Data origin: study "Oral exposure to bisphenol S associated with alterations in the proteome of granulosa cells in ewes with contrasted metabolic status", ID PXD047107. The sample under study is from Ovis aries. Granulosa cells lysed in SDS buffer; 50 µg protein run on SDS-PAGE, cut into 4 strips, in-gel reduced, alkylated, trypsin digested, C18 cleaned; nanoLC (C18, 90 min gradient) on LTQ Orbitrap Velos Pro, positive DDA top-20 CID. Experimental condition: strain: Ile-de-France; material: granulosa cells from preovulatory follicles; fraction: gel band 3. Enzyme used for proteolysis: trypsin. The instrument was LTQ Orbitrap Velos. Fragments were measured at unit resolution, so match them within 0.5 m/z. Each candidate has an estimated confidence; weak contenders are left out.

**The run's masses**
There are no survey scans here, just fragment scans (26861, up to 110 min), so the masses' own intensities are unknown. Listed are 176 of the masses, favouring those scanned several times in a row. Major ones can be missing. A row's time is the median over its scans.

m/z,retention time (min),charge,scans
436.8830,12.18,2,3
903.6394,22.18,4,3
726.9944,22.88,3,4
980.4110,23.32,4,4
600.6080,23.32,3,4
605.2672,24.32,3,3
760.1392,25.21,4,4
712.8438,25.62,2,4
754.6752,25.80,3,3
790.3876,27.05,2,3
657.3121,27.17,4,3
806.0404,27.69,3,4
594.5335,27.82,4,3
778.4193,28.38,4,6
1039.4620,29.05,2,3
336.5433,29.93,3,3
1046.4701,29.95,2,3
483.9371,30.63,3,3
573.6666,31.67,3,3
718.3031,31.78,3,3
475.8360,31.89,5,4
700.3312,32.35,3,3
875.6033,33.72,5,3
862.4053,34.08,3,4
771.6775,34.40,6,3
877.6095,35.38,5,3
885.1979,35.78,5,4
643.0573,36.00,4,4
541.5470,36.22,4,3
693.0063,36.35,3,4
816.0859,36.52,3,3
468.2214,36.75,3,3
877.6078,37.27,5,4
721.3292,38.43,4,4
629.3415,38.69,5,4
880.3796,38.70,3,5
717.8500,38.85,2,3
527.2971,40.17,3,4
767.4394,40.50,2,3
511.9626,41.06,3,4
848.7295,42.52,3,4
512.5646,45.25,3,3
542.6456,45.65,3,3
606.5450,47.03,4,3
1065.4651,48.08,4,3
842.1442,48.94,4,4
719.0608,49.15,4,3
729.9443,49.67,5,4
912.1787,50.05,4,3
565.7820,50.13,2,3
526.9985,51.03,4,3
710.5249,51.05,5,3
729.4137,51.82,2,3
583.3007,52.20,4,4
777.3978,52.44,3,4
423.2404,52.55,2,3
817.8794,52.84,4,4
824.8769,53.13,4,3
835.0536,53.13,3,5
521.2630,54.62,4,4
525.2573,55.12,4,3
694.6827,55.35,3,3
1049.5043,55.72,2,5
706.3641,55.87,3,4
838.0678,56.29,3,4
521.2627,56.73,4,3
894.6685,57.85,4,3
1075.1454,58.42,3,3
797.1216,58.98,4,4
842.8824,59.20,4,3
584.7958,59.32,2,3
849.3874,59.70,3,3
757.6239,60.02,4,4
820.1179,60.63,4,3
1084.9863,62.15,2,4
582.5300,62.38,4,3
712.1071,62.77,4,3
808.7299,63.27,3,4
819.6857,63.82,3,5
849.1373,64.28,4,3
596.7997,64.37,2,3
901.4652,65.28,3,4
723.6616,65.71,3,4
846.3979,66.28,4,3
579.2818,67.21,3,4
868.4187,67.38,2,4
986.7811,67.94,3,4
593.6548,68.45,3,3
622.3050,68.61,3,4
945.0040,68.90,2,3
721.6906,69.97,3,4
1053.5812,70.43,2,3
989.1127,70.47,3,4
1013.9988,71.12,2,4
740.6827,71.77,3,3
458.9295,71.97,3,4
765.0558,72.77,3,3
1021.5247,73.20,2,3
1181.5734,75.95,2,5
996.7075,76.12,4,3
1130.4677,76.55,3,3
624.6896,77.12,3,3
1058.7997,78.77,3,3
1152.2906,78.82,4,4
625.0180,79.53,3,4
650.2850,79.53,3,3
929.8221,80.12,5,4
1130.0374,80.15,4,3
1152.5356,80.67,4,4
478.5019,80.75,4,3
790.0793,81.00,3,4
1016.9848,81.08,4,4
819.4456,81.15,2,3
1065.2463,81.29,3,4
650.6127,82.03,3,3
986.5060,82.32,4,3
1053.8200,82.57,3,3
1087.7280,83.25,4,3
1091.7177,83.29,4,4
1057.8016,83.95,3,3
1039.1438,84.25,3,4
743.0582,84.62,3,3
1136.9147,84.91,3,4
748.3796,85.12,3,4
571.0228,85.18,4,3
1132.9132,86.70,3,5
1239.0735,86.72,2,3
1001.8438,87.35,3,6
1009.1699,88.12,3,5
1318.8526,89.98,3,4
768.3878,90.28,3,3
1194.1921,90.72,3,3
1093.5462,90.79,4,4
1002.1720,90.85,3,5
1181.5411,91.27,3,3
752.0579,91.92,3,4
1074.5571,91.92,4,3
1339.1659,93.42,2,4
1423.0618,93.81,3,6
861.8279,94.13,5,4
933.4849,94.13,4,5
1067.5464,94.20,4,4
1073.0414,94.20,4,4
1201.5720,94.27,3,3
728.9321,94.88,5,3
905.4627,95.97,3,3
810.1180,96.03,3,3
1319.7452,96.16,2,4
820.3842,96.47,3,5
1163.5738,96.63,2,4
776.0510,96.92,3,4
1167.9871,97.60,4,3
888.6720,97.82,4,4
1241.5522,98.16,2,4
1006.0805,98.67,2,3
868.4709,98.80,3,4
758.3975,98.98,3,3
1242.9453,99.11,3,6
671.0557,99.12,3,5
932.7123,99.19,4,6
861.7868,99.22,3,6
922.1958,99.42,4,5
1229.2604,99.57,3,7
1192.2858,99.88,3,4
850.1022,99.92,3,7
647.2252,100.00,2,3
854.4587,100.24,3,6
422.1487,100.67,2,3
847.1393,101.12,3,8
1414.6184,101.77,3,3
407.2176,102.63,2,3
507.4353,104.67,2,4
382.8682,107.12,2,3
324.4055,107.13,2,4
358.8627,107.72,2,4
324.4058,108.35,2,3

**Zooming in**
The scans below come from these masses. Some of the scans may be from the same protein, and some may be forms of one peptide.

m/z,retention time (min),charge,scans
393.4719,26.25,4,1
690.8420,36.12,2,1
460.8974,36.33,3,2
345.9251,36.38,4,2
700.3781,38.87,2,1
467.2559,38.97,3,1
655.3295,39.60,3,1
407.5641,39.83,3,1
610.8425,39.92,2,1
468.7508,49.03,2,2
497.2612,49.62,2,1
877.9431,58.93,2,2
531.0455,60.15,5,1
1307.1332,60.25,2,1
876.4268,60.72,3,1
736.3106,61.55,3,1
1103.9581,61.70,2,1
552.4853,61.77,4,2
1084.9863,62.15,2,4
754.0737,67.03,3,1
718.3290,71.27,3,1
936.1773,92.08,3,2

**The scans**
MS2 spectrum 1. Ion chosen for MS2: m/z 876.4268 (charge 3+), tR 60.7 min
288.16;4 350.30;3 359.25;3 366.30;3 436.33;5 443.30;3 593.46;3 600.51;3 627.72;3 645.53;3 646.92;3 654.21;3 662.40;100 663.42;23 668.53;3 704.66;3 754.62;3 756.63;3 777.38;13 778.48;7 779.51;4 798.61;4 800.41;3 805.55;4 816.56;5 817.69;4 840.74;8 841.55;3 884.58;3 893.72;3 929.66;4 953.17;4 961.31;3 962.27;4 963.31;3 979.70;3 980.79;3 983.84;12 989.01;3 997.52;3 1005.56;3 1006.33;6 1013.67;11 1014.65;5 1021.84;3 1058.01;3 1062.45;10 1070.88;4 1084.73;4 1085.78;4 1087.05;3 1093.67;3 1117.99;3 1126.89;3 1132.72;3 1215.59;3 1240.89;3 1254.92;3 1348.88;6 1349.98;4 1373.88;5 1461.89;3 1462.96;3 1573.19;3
Match: GTFAQLSELHC(pam)DKLHVDPENFR [0.70]
Explained peaks:
288.16  b3-H2O
359.25  b4-H2O
436.33  y3
600.51  b6-H2O
662.40  y5
663.42  y5 isotope
777.38  y6
778.48  y6 isotope
816.56  b8-H2O
929.66  b9-H2O
962.27  y15++
983.84  b17++
1005.56  y16++
1013.67  y8
1014.65  y8 isotope
1062.45  y17++
1084.73  b10
1254.92  y10
1373.88  b12

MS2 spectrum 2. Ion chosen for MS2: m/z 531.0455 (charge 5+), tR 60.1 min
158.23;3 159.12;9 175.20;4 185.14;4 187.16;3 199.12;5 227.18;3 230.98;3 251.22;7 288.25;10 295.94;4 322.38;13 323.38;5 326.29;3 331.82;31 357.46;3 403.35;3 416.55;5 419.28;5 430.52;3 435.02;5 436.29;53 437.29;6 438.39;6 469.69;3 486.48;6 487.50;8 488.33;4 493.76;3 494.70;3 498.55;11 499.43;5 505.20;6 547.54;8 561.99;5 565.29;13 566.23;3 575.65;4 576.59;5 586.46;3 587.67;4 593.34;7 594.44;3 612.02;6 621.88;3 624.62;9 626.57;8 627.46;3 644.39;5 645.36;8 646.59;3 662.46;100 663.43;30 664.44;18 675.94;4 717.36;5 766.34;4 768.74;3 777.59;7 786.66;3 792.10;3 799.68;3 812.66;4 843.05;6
Match: GTFAQLSELHC(cam)DKLHVDPENFR plus a calcium ion in place of two protons (+37.947 Da), site not determined [0.90]
Explained peaks:
159.12  b2
175.20  y1
288.25  b3-H2O
322.38  y2
331.82  y5++
436.29  y3
437.29  y3 isotope
505.20  b5
565.29  y4
566.23  y4 isotope
645.36  y5-NH3
662.46  y5
663.43  y5 isotope

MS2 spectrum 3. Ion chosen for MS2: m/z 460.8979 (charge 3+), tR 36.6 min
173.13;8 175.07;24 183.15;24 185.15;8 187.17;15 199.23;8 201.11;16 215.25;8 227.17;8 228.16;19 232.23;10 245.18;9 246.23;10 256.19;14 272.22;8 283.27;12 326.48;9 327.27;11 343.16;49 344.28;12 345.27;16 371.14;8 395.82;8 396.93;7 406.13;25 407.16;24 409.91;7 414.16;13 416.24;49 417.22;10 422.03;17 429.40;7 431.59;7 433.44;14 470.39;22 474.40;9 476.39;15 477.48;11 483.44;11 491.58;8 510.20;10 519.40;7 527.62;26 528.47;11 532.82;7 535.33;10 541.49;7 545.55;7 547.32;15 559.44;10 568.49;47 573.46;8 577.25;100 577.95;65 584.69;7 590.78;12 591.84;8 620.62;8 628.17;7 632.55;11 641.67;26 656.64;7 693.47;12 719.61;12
Match: VKVDEVGAEALGR + a calcium ion in place of two protons (+37.947 Da) (site open) [0.90]
Explained peaks:
175.07  y1
228.16  b2
232.23  y2
345.27  y3
416.24  y4
417.22  y4 isotope
470.39  y9++
483.44  b9++
527.62  y10++
568.49  y11-H2O++
577.25  y11++

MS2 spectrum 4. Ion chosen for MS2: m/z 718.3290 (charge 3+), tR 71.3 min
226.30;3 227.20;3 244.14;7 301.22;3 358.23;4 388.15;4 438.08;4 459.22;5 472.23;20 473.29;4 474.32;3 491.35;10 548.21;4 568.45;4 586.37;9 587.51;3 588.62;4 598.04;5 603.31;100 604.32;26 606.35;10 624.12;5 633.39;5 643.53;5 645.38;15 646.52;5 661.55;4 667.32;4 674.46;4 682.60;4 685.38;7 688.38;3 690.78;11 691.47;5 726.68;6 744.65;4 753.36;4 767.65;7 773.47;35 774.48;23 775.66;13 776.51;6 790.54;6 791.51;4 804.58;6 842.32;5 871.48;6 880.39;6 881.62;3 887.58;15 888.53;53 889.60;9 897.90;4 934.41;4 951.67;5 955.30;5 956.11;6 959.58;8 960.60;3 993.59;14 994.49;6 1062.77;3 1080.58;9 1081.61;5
Match: FFEHFGDLSNADAVMNNPK [0.99]
Explained peaks:
244.14  y2
358.23  y3
472.23  y4
473.29  y4 isotope
586.37  y5-NH3
587.51  y5-NH3 isotope
603.31  y5
604.32  y5 isotope
633.39  b11++
685.38  y6-NH3
690.78  b12++
773.47  y7
871.48  y8-NH3
880.39  b7
888.53  y8
889.60  y8 isotope
959.58  y9
960.60  y9 isotope
993.59  b8
1080.58  b9
1081.61  b9 isotope

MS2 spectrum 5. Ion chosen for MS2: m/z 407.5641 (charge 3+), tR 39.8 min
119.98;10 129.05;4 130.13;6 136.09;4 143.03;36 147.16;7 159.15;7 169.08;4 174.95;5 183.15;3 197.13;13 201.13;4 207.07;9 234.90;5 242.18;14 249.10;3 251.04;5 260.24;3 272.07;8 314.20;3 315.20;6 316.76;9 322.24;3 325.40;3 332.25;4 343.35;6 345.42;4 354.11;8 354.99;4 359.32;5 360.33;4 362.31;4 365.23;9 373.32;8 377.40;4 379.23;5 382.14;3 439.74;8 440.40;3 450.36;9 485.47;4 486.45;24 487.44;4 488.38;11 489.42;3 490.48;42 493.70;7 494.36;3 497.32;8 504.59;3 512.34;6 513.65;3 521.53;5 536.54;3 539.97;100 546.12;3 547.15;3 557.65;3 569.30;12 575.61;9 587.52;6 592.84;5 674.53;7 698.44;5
Match: AAVTGFWGK(cam)VK [0.70]
Explained peaks:
119.98  Imm-F
143.03  b2
147.16  y1
159.15  Imm-W
242.18  b3
343.35  b4
439.74  y7++
488.38  y4
489.42  y4 isotope
490.48  y8++
539.97  y9++
575.61  y10++
674.53  y5

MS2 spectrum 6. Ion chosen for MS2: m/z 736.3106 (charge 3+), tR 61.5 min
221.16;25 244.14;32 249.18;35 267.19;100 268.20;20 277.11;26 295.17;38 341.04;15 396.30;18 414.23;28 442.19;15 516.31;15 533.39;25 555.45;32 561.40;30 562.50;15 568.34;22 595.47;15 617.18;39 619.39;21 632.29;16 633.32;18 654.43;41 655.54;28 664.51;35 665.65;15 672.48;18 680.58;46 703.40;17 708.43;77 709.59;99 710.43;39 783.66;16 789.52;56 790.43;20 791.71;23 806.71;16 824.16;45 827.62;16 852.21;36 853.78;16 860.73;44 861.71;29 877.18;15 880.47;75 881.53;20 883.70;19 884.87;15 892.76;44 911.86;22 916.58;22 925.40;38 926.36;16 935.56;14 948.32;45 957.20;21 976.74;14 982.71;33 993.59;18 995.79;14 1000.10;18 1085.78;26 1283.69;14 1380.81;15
Relative to scan 4, this peptide measures about 53.94 Da heavier. Shared peaks include that scan's b7, b8, b11++ and y2.
Match: FFEHFGDLSNADAVM(ox)NNPK with a calcium ion in place of two protons (+37.947 Da); the site is not settled [0.90]
Explained peaks:
244.14  y2
267.19  a2
295.17  b2
396.30  a3
533.39  a4
561.40  b4
562.50  b4 isotope
595.47  y16+++
619.39  y5
633.32  b11++
664.51  y12++
708.43  b5
789.52  y7
790.43  y7 isotope
824.16  y15++
880.47  b7
881.53  b7 isotope
883.70  y16-H2O++
892.76  y16++
916.58  b16-H2O++
925.40  b16++ or y8-NH3
957.20  y17++
982.71  b17++
993.59  b8

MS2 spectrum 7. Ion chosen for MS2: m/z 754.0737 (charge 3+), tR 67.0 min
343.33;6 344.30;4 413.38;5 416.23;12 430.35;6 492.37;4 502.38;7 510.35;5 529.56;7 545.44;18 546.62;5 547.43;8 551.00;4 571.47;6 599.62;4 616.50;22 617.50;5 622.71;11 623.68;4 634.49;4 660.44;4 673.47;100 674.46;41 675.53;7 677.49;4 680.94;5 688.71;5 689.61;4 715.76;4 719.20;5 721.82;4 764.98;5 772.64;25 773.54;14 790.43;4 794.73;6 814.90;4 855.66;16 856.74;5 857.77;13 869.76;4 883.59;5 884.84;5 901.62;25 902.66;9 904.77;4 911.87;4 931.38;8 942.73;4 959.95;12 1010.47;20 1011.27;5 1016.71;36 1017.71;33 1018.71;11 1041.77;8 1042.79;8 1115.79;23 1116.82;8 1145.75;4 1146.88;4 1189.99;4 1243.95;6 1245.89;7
Match: AAVTGFWGKVKVDEVGAEALGR [0.99]
Explained peaks:
343.33  b4
545.44  y5
546.62  y5 isotope
547.43  b6
616.50  y6
617.50  y6 isotope
622.71  y12++
673.47  y7
674.46  y7 isotope
772.64  y8
773.54  y8 isotope
790.43  b8
794.73  b15++
857.77  y16++
883.59  y9-H2O
901.62  y9
902.66  y9 isotope
931.38  y17++
959.95  y18++
1010.47  y19++
1016.71  y10
1115.79  y11
1116.82  y11 isotope
1145.75  b11
1243.95  y12

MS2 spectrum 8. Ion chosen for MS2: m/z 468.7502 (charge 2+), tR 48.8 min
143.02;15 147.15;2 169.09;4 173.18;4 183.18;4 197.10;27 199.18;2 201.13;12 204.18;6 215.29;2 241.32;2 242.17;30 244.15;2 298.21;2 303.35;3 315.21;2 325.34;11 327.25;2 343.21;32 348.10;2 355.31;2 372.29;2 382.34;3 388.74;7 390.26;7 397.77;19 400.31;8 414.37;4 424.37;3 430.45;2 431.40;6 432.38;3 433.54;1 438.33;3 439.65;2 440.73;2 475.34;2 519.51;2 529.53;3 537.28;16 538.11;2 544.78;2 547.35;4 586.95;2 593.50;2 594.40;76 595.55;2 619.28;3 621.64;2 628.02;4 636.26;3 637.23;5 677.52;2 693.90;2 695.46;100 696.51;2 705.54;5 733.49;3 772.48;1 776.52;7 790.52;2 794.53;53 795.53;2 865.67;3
Compared with scan 7, the neutral mass is about 1323.71 Da lighter. Recurring here: scan 7's b4, b6 and b8.
Match: AAVTGFWGK [0.99]
Explained peaks:
143.02  b2
147.15  y1
204.18  y2
242.17  b3
315.21  a4
325.34  b4-H2O
343.21  b4
382.34  b5-H2O
390.26  y3
397.77  y7++
400.31  b5
537.28  y4
538.11  y4 isotope
547.35  b6
594.40  y5
595.55  y5 isotope
695.46  y6
696.51  y6 isotope
733.49  b7
776.52  y7-H2O
790.52  b8
794.53  y7
795.53  y7 isotope

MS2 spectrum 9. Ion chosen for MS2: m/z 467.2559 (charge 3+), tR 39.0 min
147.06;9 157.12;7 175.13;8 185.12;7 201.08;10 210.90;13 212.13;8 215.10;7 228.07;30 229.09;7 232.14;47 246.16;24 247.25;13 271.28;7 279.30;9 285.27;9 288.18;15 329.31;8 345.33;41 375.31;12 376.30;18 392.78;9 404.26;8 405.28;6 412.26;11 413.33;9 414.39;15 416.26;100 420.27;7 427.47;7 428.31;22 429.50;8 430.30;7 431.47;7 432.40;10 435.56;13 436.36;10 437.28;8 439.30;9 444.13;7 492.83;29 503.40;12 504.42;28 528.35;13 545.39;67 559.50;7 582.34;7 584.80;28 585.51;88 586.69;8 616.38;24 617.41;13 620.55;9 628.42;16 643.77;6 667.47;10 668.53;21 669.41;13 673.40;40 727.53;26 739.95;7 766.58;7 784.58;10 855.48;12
Match: VKVDE(cam)VGAEALGR [0.20] / VKVD(cam)EVGAEALGR [0.20] / (cam)-VKVDEVGAEALGR [0.15] / VK(cam)VDEVGAEALGR [0.15]
Explained peaks, assuming the first:
157.12  y1-H2O
175.13  y1
215.10  y2-NH3
228.07  b2
232.14  y2
345.33  y3
392.78  b7++
416.26  y4
428.31  b8++
492.83  b9++
545.39  y5
584.80  b11++
616.38  y6
628.42  b5
673.40  y7
727.53  b6
784.58  b7
855.48  b8

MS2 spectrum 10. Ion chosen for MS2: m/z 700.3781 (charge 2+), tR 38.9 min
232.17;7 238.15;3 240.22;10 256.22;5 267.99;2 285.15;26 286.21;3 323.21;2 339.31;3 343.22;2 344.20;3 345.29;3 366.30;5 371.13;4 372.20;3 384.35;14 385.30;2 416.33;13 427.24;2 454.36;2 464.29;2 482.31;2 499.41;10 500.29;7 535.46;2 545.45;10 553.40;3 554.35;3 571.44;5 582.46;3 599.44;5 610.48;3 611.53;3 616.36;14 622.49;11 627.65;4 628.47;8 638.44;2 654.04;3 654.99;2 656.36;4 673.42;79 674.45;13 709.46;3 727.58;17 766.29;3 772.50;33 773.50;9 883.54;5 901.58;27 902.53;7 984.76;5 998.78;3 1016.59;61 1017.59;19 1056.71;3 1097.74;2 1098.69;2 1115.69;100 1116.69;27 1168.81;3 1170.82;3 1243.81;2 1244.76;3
Against scan 3, the neutral mass is about 19.07 Da heavier. Shared peaks include that scan's y2, y3 and y4.
Match: (cam)-VKVDEVGAEALGR [0.80] / VK(cam)VDEVGAEALGR [0.05]
Explained peaks, assuming the first:
232.17  y2
285.15  b2
345.29  y3
366.30  b3-H2O
384.35  b3
385.30  b3 isotope
416.33  y4
482.31  b4-NH3
499.41  b4
545.45  y5
599.44  y6-NH3
610.48  b5-H2O
616.36  y6
622.49  y12++
628.47  b5
656.36  y7-NH3
673.42  y7
674.45  y7 isotope
709.46  b6-H2O
727.58  b6
772.50  y8
773.50  y8 isotope
883.54  y9-H2O
901.58  y9
902.53  y9 isotope
1016.59  y10
1017.59  y10 isotope
1097.74  y11-H2O
1115.69  y11
1116.69  y11 isotope
1168.81  b11
1243.81  y12

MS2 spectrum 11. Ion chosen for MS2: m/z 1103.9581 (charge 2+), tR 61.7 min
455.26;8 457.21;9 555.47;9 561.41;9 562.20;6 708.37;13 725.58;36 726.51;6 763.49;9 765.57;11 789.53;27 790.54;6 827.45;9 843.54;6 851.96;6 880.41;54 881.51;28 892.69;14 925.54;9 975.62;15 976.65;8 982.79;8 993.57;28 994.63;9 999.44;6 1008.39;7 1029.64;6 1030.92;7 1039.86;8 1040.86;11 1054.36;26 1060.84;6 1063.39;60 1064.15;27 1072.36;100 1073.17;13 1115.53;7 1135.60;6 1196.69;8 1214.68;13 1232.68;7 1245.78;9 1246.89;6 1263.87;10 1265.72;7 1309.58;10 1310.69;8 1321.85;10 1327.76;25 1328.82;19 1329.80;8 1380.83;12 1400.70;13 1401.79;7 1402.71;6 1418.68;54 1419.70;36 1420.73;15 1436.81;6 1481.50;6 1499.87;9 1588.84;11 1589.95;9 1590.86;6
The same neutral mass as scan 6, at another charge and at about the same time. The peaks in common include that scan's b4, b5, b7, b8, b17++, y7 and y16++.
Match: FFEHFGDLSNADAVM(ox)NNPK plus a calcium ion in place of two protons (+37.947 Da), site not determined [0.90]
Explained peaks:
555.47  y10-H2O++
561.41  b4
708.37  b5
765.57  b6
789.53  y7
790.54  y7 isotope
880.41  b7
881.51  b7 isotope
892.69  y16++
925.54  y8-NH3 or b16++
975.62  b8-H2O
976.65  b8-H2O isotope
982.79  b17++
993.57  b8
994.63  b8 isotope
1196.69  y11-H2O
1214.68  y11
1265.72  b11
1327.76  y12
1328.82  y12 isotope
1400.70  b12-H2O
1418.68  b12
1419.70  b12 isotope
1499.87  y14
1588.84  b14
1589.95  b14 isotope

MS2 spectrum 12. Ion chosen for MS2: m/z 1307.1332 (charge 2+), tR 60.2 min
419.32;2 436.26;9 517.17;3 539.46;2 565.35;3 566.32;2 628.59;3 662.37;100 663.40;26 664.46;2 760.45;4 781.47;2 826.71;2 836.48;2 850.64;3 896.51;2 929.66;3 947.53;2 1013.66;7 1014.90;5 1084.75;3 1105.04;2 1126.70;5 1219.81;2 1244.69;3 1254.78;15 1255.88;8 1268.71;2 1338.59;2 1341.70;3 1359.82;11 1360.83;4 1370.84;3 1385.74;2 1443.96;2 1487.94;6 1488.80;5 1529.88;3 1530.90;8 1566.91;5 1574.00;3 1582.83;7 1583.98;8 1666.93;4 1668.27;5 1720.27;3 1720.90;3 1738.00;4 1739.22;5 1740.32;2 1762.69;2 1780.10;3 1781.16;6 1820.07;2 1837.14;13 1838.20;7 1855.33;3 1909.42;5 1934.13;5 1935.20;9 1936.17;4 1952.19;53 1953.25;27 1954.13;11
Relative to scan 2, the neutral mass is about 37.94 Da lighter. Shared peaks include that scan's y3, y4 and y5.
Match: GTFAQLSELHC(cam)DKLHVDPENFR [0.99]
Explained peaks:
419.32  y3-NH3
436.26  y3
565.35  y4
662.37  y5
663.40  y5 isotope
760.45  y6-NH3
929.66  b9-H2O
947.53  b9
1013.66  y8
1084.75  b10
1126.70  y9
1244.69  b11
1254.78  y10
1255.88  y10 isotope
1341.70  b12-H2O
1359.82  b12
1360.83  b12 isotope
1487.94  b13
1488.80  b13 isotope
1529.88  y12
1582.83  b14-H2O
1583.98  b14-NH3
1666.93  y13
1720.90  b15-NH3
1738.00  b15
1780.10  y14
1820.07  b16-NH3
1837.14  b16
1838.20  b16 isotope
1934.13  b17-H2O
1935.20  b17-NH3
1936.17  b17-NH3 isotope
1952.19  b17
1953.25  b17 isotope

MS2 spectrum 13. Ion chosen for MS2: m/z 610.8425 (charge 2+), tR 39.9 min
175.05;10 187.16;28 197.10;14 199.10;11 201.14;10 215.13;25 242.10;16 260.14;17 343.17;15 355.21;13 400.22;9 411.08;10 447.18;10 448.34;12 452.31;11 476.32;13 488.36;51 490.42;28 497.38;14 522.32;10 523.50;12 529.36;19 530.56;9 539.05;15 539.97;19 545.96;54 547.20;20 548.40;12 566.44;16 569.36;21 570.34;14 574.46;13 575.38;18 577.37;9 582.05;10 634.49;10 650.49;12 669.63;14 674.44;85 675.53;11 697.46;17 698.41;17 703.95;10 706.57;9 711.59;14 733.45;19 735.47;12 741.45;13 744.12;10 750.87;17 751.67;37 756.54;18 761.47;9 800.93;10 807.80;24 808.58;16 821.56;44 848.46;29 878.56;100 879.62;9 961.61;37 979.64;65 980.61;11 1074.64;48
Relative to scan 8, the neutral mass is about 284.18 Da heavier. The peaks in common include scan 8's b3, b4, b5 and b7. Moved by the same mass: that scan's b8 to 1074.64 (b10 here), y2 to 488.36 (y4 here), y3 to 674.44 (y5 here), y4 to 821.56 (y6 here), y5 to 878.56 (y7 here).
Match: AAVTGFWGK(cam)VK [0.70]
Explained peaks:
242.10  b3
343.17  b4
400.22  b5
488.36  y4
490.42  y8++
529.36  b6-H2O
539.97  y9++
575.38  y10++
674.44  y5
675.53  y5 isotope
733.45  b7
821.56  y6
878.56  y7
879.62  y7 isotope
979.64  y8
980.61  y8 isotope
1074.64  b10

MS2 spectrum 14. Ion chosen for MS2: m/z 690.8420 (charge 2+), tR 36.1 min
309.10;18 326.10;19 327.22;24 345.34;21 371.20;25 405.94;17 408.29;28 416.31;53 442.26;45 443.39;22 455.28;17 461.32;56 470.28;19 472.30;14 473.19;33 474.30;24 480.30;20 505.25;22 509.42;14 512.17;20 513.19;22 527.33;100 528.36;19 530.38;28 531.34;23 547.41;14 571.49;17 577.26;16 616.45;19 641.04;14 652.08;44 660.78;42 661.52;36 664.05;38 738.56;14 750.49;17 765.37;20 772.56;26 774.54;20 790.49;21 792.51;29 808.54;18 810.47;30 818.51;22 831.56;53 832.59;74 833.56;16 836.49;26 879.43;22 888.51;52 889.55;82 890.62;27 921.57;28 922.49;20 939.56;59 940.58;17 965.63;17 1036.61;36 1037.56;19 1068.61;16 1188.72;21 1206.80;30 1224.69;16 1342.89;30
Match: unassigned

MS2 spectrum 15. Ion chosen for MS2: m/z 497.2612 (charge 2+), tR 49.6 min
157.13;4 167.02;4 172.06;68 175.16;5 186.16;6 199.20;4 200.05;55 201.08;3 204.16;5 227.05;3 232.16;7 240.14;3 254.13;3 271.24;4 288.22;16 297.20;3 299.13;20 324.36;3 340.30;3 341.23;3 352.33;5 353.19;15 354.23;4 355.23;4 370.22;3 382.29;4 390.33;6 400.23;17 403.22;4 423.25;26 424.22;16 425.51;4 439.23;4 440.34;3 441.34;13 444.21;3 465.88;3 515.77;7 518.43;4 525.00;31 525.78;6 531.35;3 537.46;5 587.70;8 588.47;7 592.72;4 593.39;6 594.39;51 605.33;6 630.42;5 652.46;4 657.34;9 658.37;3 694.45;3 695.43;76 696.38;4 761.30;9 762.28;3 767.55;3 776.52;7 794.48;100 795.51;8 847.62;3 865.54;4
Relative to scan 8, this peptide measures about 57.02 Da heavier. Shared peaks include scan 8's y2, y3, y5, y6 and y7. Moved by the same mass: that scan's b2 to 200.05, b3 to 299.13, b4 to 400.23.
Match: (cam)-AAVTGFWGK [0.80]
Explained peaks:
172.06  a2
186.16  y2-H2O
200.05  b2
204.16  y2
271.24  a3
299.13  b3
382.29  b4-H2O
390.33  y3
400.23  b4
439.23  b5-H2O
594.39  y5
695.43  y6
696.38  y6 isotope
776.52  y7-H2O
794.48  y7
795.51  y7 isotope
865.54  y8

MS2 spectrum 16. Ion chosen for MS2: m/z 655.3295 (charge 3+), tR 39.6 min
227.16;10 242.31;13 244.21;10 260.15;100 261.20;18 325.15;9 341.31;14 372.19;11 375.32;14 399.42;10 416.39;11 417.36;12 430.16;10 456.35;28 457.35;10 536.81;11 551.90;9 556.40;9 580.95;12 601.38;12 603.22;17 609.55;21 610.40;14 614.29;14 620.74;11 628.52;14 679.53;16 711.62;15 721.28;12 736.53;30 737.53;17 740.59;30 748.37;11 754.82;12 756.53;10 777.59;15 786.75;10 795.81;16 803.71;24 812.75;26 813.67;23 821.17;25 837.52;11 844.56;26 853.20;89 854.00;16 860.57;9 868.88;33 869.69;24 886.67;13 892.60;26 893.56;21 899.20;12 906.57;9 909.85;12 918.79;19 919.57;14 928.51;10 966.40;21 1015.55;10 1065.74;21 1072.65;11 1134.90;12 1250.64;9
Match: KVLDSFSN(deam)GM(ox)KHLDDLK [0.95]
Explained peaks:
242.31  y2-H2O
260.15  y2
341.31  b3
375.32  y3
456.35  b4
457.35  b4 isotope
711.62  y12++
740.59  y6
777.59  b7
795.81  b14++
812.75  y14++
853.20  b15++
868.88  y7 or y15++
892.60  b8
909.85  b16++ or y16-H2O++
918.79  y16++
1015.55  y8
1072.65  y9

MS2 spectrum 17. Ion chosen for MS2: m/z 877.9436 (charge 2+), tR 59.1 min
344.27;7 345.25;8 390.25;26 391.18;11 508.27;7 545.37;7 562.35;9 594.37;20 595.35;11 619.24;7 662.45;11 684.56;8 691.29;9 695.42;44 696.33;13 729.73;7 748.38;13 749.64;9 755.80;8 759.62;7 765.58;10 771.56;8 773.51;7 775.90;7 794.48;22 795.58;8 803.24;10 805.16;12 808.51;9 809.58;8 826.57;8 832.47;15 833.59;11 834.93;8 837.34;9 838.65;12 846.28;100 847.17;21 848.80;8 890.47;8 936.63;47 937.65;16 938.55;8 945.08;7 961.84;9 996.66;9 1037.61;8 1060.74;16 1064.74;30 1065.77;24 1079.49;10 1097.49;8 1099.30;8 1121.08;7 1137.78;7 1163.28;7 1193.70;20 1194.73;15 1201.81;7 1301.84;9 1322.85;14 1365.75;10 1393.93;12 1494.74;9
Relative to scan 8, this peptide measures about 818.39 Da heavier. Recurring here: scan 8's y3, y5, y6 and y7. Moved by the same mass: that scan's b3 to 1060.74 (b10 here), b6 to 1365.75 (b13 here).
Match: M(ox)LTAEEKAAVTGFWGK [0.99]
Explained peaks:
344.27  b3-H2O
345.25  b3-NH3
390.25  y3
545.37  b5-NH3
562.35  b5
594.37  y5
691.29  b6
695.42  y6
696.33  y6 isotope
794.48  y7
795.58  y7 isotope
890.47  b8
936.63  y9
937.65  y9 isotope
1060.74  b10
1064.74  y10
1065.77  y10 isotope
1193.70  y11
1194.73  y11 isotope
1201.81  b12-NH3
1322.85  y12
1365.75  b13
1393.93  y13
1494.74  y14

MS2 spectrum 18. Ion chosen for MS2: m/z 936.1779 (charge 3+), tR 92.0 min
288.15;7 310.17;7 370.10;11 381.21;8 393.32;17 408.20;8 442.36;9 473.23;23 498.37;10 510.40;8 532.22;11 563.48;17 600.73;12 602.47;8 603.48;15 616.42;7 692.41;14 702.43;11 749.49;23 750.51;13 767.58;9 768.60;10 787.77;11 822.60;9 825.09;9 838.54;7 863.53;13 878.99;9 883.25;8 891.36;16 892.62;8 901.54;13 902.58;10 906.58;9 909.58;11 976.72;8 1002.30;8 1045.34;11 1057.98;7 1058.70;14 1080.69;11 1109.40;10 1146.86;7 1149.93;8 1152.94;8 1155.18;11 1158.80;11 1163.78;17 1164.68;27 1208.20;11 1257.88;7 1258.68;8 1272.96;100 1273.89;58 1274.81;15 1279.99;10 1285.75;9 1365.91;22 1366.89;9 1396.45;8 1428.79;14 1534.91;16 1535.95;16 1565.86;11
Match: GTGKWTAISALEYGVPVTLIGEAVFAR [0.90]
Explained peaks:
393.32  y3
563.48  y5
692.41  y6
702.43  b7
749.49  y7
750.51  y7 isotope
1057.98  b21++
1272.96  y12
1273.89  y12 isotope
1428.79  y14
1534.91  b15
1535.95  b15 isotope

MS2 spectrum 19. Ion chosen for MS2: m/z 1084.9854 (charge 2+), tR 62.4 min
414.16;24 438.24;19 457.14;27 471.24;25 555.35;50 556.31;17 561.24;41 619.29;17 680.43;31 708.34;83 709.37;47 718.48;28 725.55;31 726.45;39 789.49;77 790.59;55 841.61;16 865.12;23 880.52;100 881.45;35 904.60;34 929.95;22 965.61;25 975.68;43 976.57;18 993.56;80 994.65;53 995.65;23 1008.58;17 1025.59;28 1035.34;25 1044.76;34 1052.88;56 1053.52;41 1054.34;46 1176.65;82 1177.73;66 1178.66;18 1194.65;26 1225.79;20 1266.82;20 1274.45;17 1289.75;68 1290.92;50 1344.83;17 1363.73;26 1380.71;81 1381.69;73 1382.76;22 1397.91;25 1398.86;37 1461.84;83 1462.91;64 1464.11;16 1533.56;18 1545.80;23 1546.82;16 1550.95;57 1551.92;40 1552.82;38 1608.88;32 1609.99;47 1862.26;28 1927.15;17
Compared with scan 4, this peptide measures about 15.99 Da heavier. Shared peaks include scan 4's b7 and b8. Moved by the same mass: that scan's y5 to 619.29, y7 to 789.49, y8 to 904.60, y9 to 975.68.
Match: FFEHFGDLSNADAVM(ox)NNPK [0.98]
Explained peaks:
561.24  b4
619.29  y5
680.43  a5
708.34  b5
709.37  b5 isotope
718.48  y6
726.45  b13++
789.49  y7
880.52  b7
881.45  b7 isotope
904.60  y8
965.61  a8
975.68  y9
976.57  y9 isotope
993.56  b8
994.65  b8 isotope
1176.65  y11
1177.73  y11 isotope
1194.65  b10
1289.75  y12
1290.92  y12 isotope
1363.73  b12-NH3
1380.71  b12
1381.69  b12 isotope
1461.84  y14
1462.91  y14 isotope
1550.95  b14
1551.92  b14 isotope
1608.88  y15

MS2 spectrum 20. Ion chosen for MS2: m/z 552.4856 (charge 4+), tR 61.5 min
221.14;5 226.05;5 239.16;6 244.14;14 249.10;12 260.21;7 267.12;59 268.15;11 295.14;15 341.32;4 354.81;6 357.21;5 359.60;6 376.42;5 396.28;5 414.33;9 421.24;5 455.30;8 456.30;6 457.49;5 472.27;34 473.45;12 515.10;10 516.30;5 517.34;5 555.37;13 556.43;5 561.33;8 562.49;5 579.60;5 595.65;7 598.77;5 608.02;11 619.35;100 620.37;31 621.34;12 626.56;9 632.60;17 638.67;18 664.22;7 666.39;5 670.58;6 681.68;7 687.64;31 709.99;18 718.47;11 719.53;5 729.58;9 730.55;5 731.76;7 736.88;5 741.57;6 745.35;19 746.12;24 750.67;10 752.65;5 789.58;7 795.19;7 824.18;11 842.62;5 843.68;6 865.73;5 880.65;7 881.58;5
Same neutral mass as scan 6, at another charge and at about the same time. Recurring here: scan 6's b2, b4, y2, y5 and y15++.
Match: FFEHFGDLSNADAVM(ox)NNPK with a calcium ion in place of two protons (+37.947 Da); the site is not settled [0.90]
Explained peaks:
244.14  y2
267.12  a2
295.14  b2
396.28  a3
472.27  y4
473.45  y4 isotope
555.37  y10-H2O++
561.33  b4
608.02  y11++
619.35  y5
620.37  y5 isotope
638.67  y17+++
687.64  y18+++
709.99  b12++
718.47  y6
719.53  y6 isotope
745.35  b13++
750.67  y14++
824.18  y15++

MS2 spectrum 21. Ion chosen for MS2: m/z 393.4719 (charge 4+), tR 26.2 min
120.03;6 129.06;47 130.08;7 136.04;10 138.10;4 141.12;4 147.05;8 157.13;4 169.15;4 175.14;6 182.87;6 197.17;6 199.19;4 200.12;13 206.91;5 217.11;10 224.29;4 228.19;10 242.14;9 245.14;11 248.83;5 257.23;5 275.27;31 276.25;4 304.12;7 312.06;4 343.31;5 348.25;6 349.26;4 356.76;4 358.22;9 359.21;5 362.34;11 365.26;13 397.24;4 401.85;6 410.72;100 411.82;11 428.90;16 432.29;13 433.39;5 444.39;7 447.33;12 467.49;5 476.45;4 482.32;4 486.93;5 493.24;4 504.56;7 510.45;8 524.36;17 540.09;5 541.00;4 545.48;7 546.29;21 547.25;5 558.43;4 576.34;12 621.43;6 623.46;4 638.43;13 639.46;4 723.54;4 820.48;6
Match: LKGPQNIPFEGDKK [0.99]
Explained peaks:
120.03  Imm-F
129.06  y1-H2O
147.05  y1
242.14  b2
257.23  y2-H2O
275.27  y2
362.34  y6++
410.72  y7++
447.33  y4
467.49  y8++
524.36  b5 or y9++
576.34  y5
638.43  b6
639.46  b6 isotope
820.48  y7

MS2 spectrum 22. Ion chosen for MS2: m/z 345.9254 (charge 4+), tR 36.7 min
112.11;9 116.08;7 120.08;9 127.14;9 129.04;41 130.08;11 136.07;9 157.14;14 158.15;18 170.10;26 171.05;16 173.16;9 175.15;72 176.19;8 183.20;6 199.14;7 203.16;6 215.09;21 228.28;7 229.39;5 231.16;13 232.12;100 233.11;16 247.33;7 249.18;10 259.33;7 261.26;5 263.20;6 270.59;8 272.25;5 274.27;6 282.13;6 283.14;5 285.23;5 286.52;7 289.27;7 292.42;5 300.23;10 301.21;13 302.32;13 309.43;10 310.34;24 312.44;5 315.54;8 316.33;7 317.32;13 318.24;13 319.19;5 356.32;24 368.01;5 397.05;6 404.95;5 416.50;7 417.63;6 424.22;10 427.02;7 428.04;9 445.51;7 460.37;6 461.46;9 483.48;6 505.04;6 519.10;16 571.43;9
The same neutral mass as scan 3, in a different charge state and at about the same time. Shared peaks include scan 3's b2, y1 and y2.
Match: VKVDEVGAEALGR, carrying a calcium ion in place of two protons (+37.947 Da) at an undetermined site [0.90]
Explained peaks:
157.14  y1-H2O
158.15  y1-NH3
173.16  y3++
175.15  y1
215.09  y2-NH3
228.28  b2
232.12  y2
310.34  b3-NH3
356.32  y7++
424.22  b4-H2O
571.43  b5

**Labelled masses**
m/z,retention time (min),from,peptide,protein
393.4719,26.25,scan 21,LKGPQNIPFEGDKK,PGD
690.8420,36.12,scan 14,unlabelled,-
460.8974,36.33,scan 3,"VKVDEVGAEALGR plus a calcium ion in place of two protons (+37.947 Da), site not determined",HBB (or a close relative)
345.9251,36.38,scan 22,"VKVDEVGAEALGR plus a calcium ion in place of two protons (+37.947 Da), site not determined",HBB (or a close relative)
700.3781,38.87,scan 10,(cam)-VKVDEVGAEALGR (site uncertain),HBB (or a close relative)
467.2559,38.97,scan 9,VKVDE(cam)VGAEALGR (only a guess),"HBB (or a close relative), if the peptide is right"
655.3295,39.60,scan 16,KVLDSFSN(deam)GM(ox)KHLDDLK,HBB (or a close relative)
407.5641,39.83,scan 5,AAVTGFWGK(cam)VK (uncertain),"HBB (or a close relative), if the peptide is right"
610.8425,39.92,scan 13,AAVTGFWGK(cam)VK (uncertain),"HBB (or a close relative), if the peptide is right"
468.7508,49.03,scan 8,AAVTGFWGK,HBB (or a close relative)
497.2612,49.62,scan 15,(cam)-AAVTGFWGK (uncertain),"HBB (or a close relative), if the peptide is right"
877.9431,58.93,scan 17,M(ox)LTAEEKAAVTGFWGK,HBB (or a close relative)
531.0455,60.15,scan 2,"GTFAQLSELHC(cam)DKLHVDPENFR and a calcium ion in place of two protons (+37.947 Da), position not fixed by the fragments",HBB (or a close relative)
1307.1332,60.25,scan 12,GTFAQLSELHC(cam)DKLHVDPENFR,HBB (or a close relative)
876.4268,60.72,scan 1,GTFAQLSELHC(pam)DKLHVDPENFR (uncertain),"HBB (or a close relative), if the peptide is right"
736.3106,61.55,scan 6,"FFEHFGDLSNADAVM(ox)NNPK, carrying a calcium ion in place of two protons (+37.947 Da) at an undetermined site",HBB (or a close relative)
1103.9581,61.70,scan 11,"FFEHFGDLSNADAVM(ox)NNPK plus a calcium ion in place of two protons (+37.947 Da), site not determined",HBB (or a close relative)
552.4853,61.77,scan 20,FFEHFGDLSNADAVM(ox)NNPK + a calcium ion in place of two protons (+37.947 Da) (site open),HBB (or a close relative)
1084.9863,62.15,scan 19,FFEHFGDLSNADAVM(ox)NNPK,HBB (or a close relative)
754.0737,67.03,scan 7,AAVTGFWGKVKVDEVGAEALGR,HBB (or a close relative)
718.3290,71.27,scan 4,FFEHFGDLSNADAVMNNPK,HBB (or a close relative)
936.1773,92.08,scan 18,GTGKWTAISALEYGVPVTLIGEAVFAR,PGD

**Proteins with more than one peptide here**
- Scans 2, 3, 4, 6, 7, 8, 10, 11, 12, 16, 17, 19, 20 and 22: 7 peptides of Hemoglobin subunit beta (HBB, P02075). These scans cover residues 1-29, 40-58 and 65-103 of its 145 residues. 2 of the peptides could also come from a close relative. Scans 1, 5, 9, 13 and 15 may belong here too.
- Scans 18 and 21: 2 peptides of 6-phosphogluconate dehydrogenase, decarboxylating (PGD, P00349). These scans cover residues 262-288 and 304-317 of its 483 residues.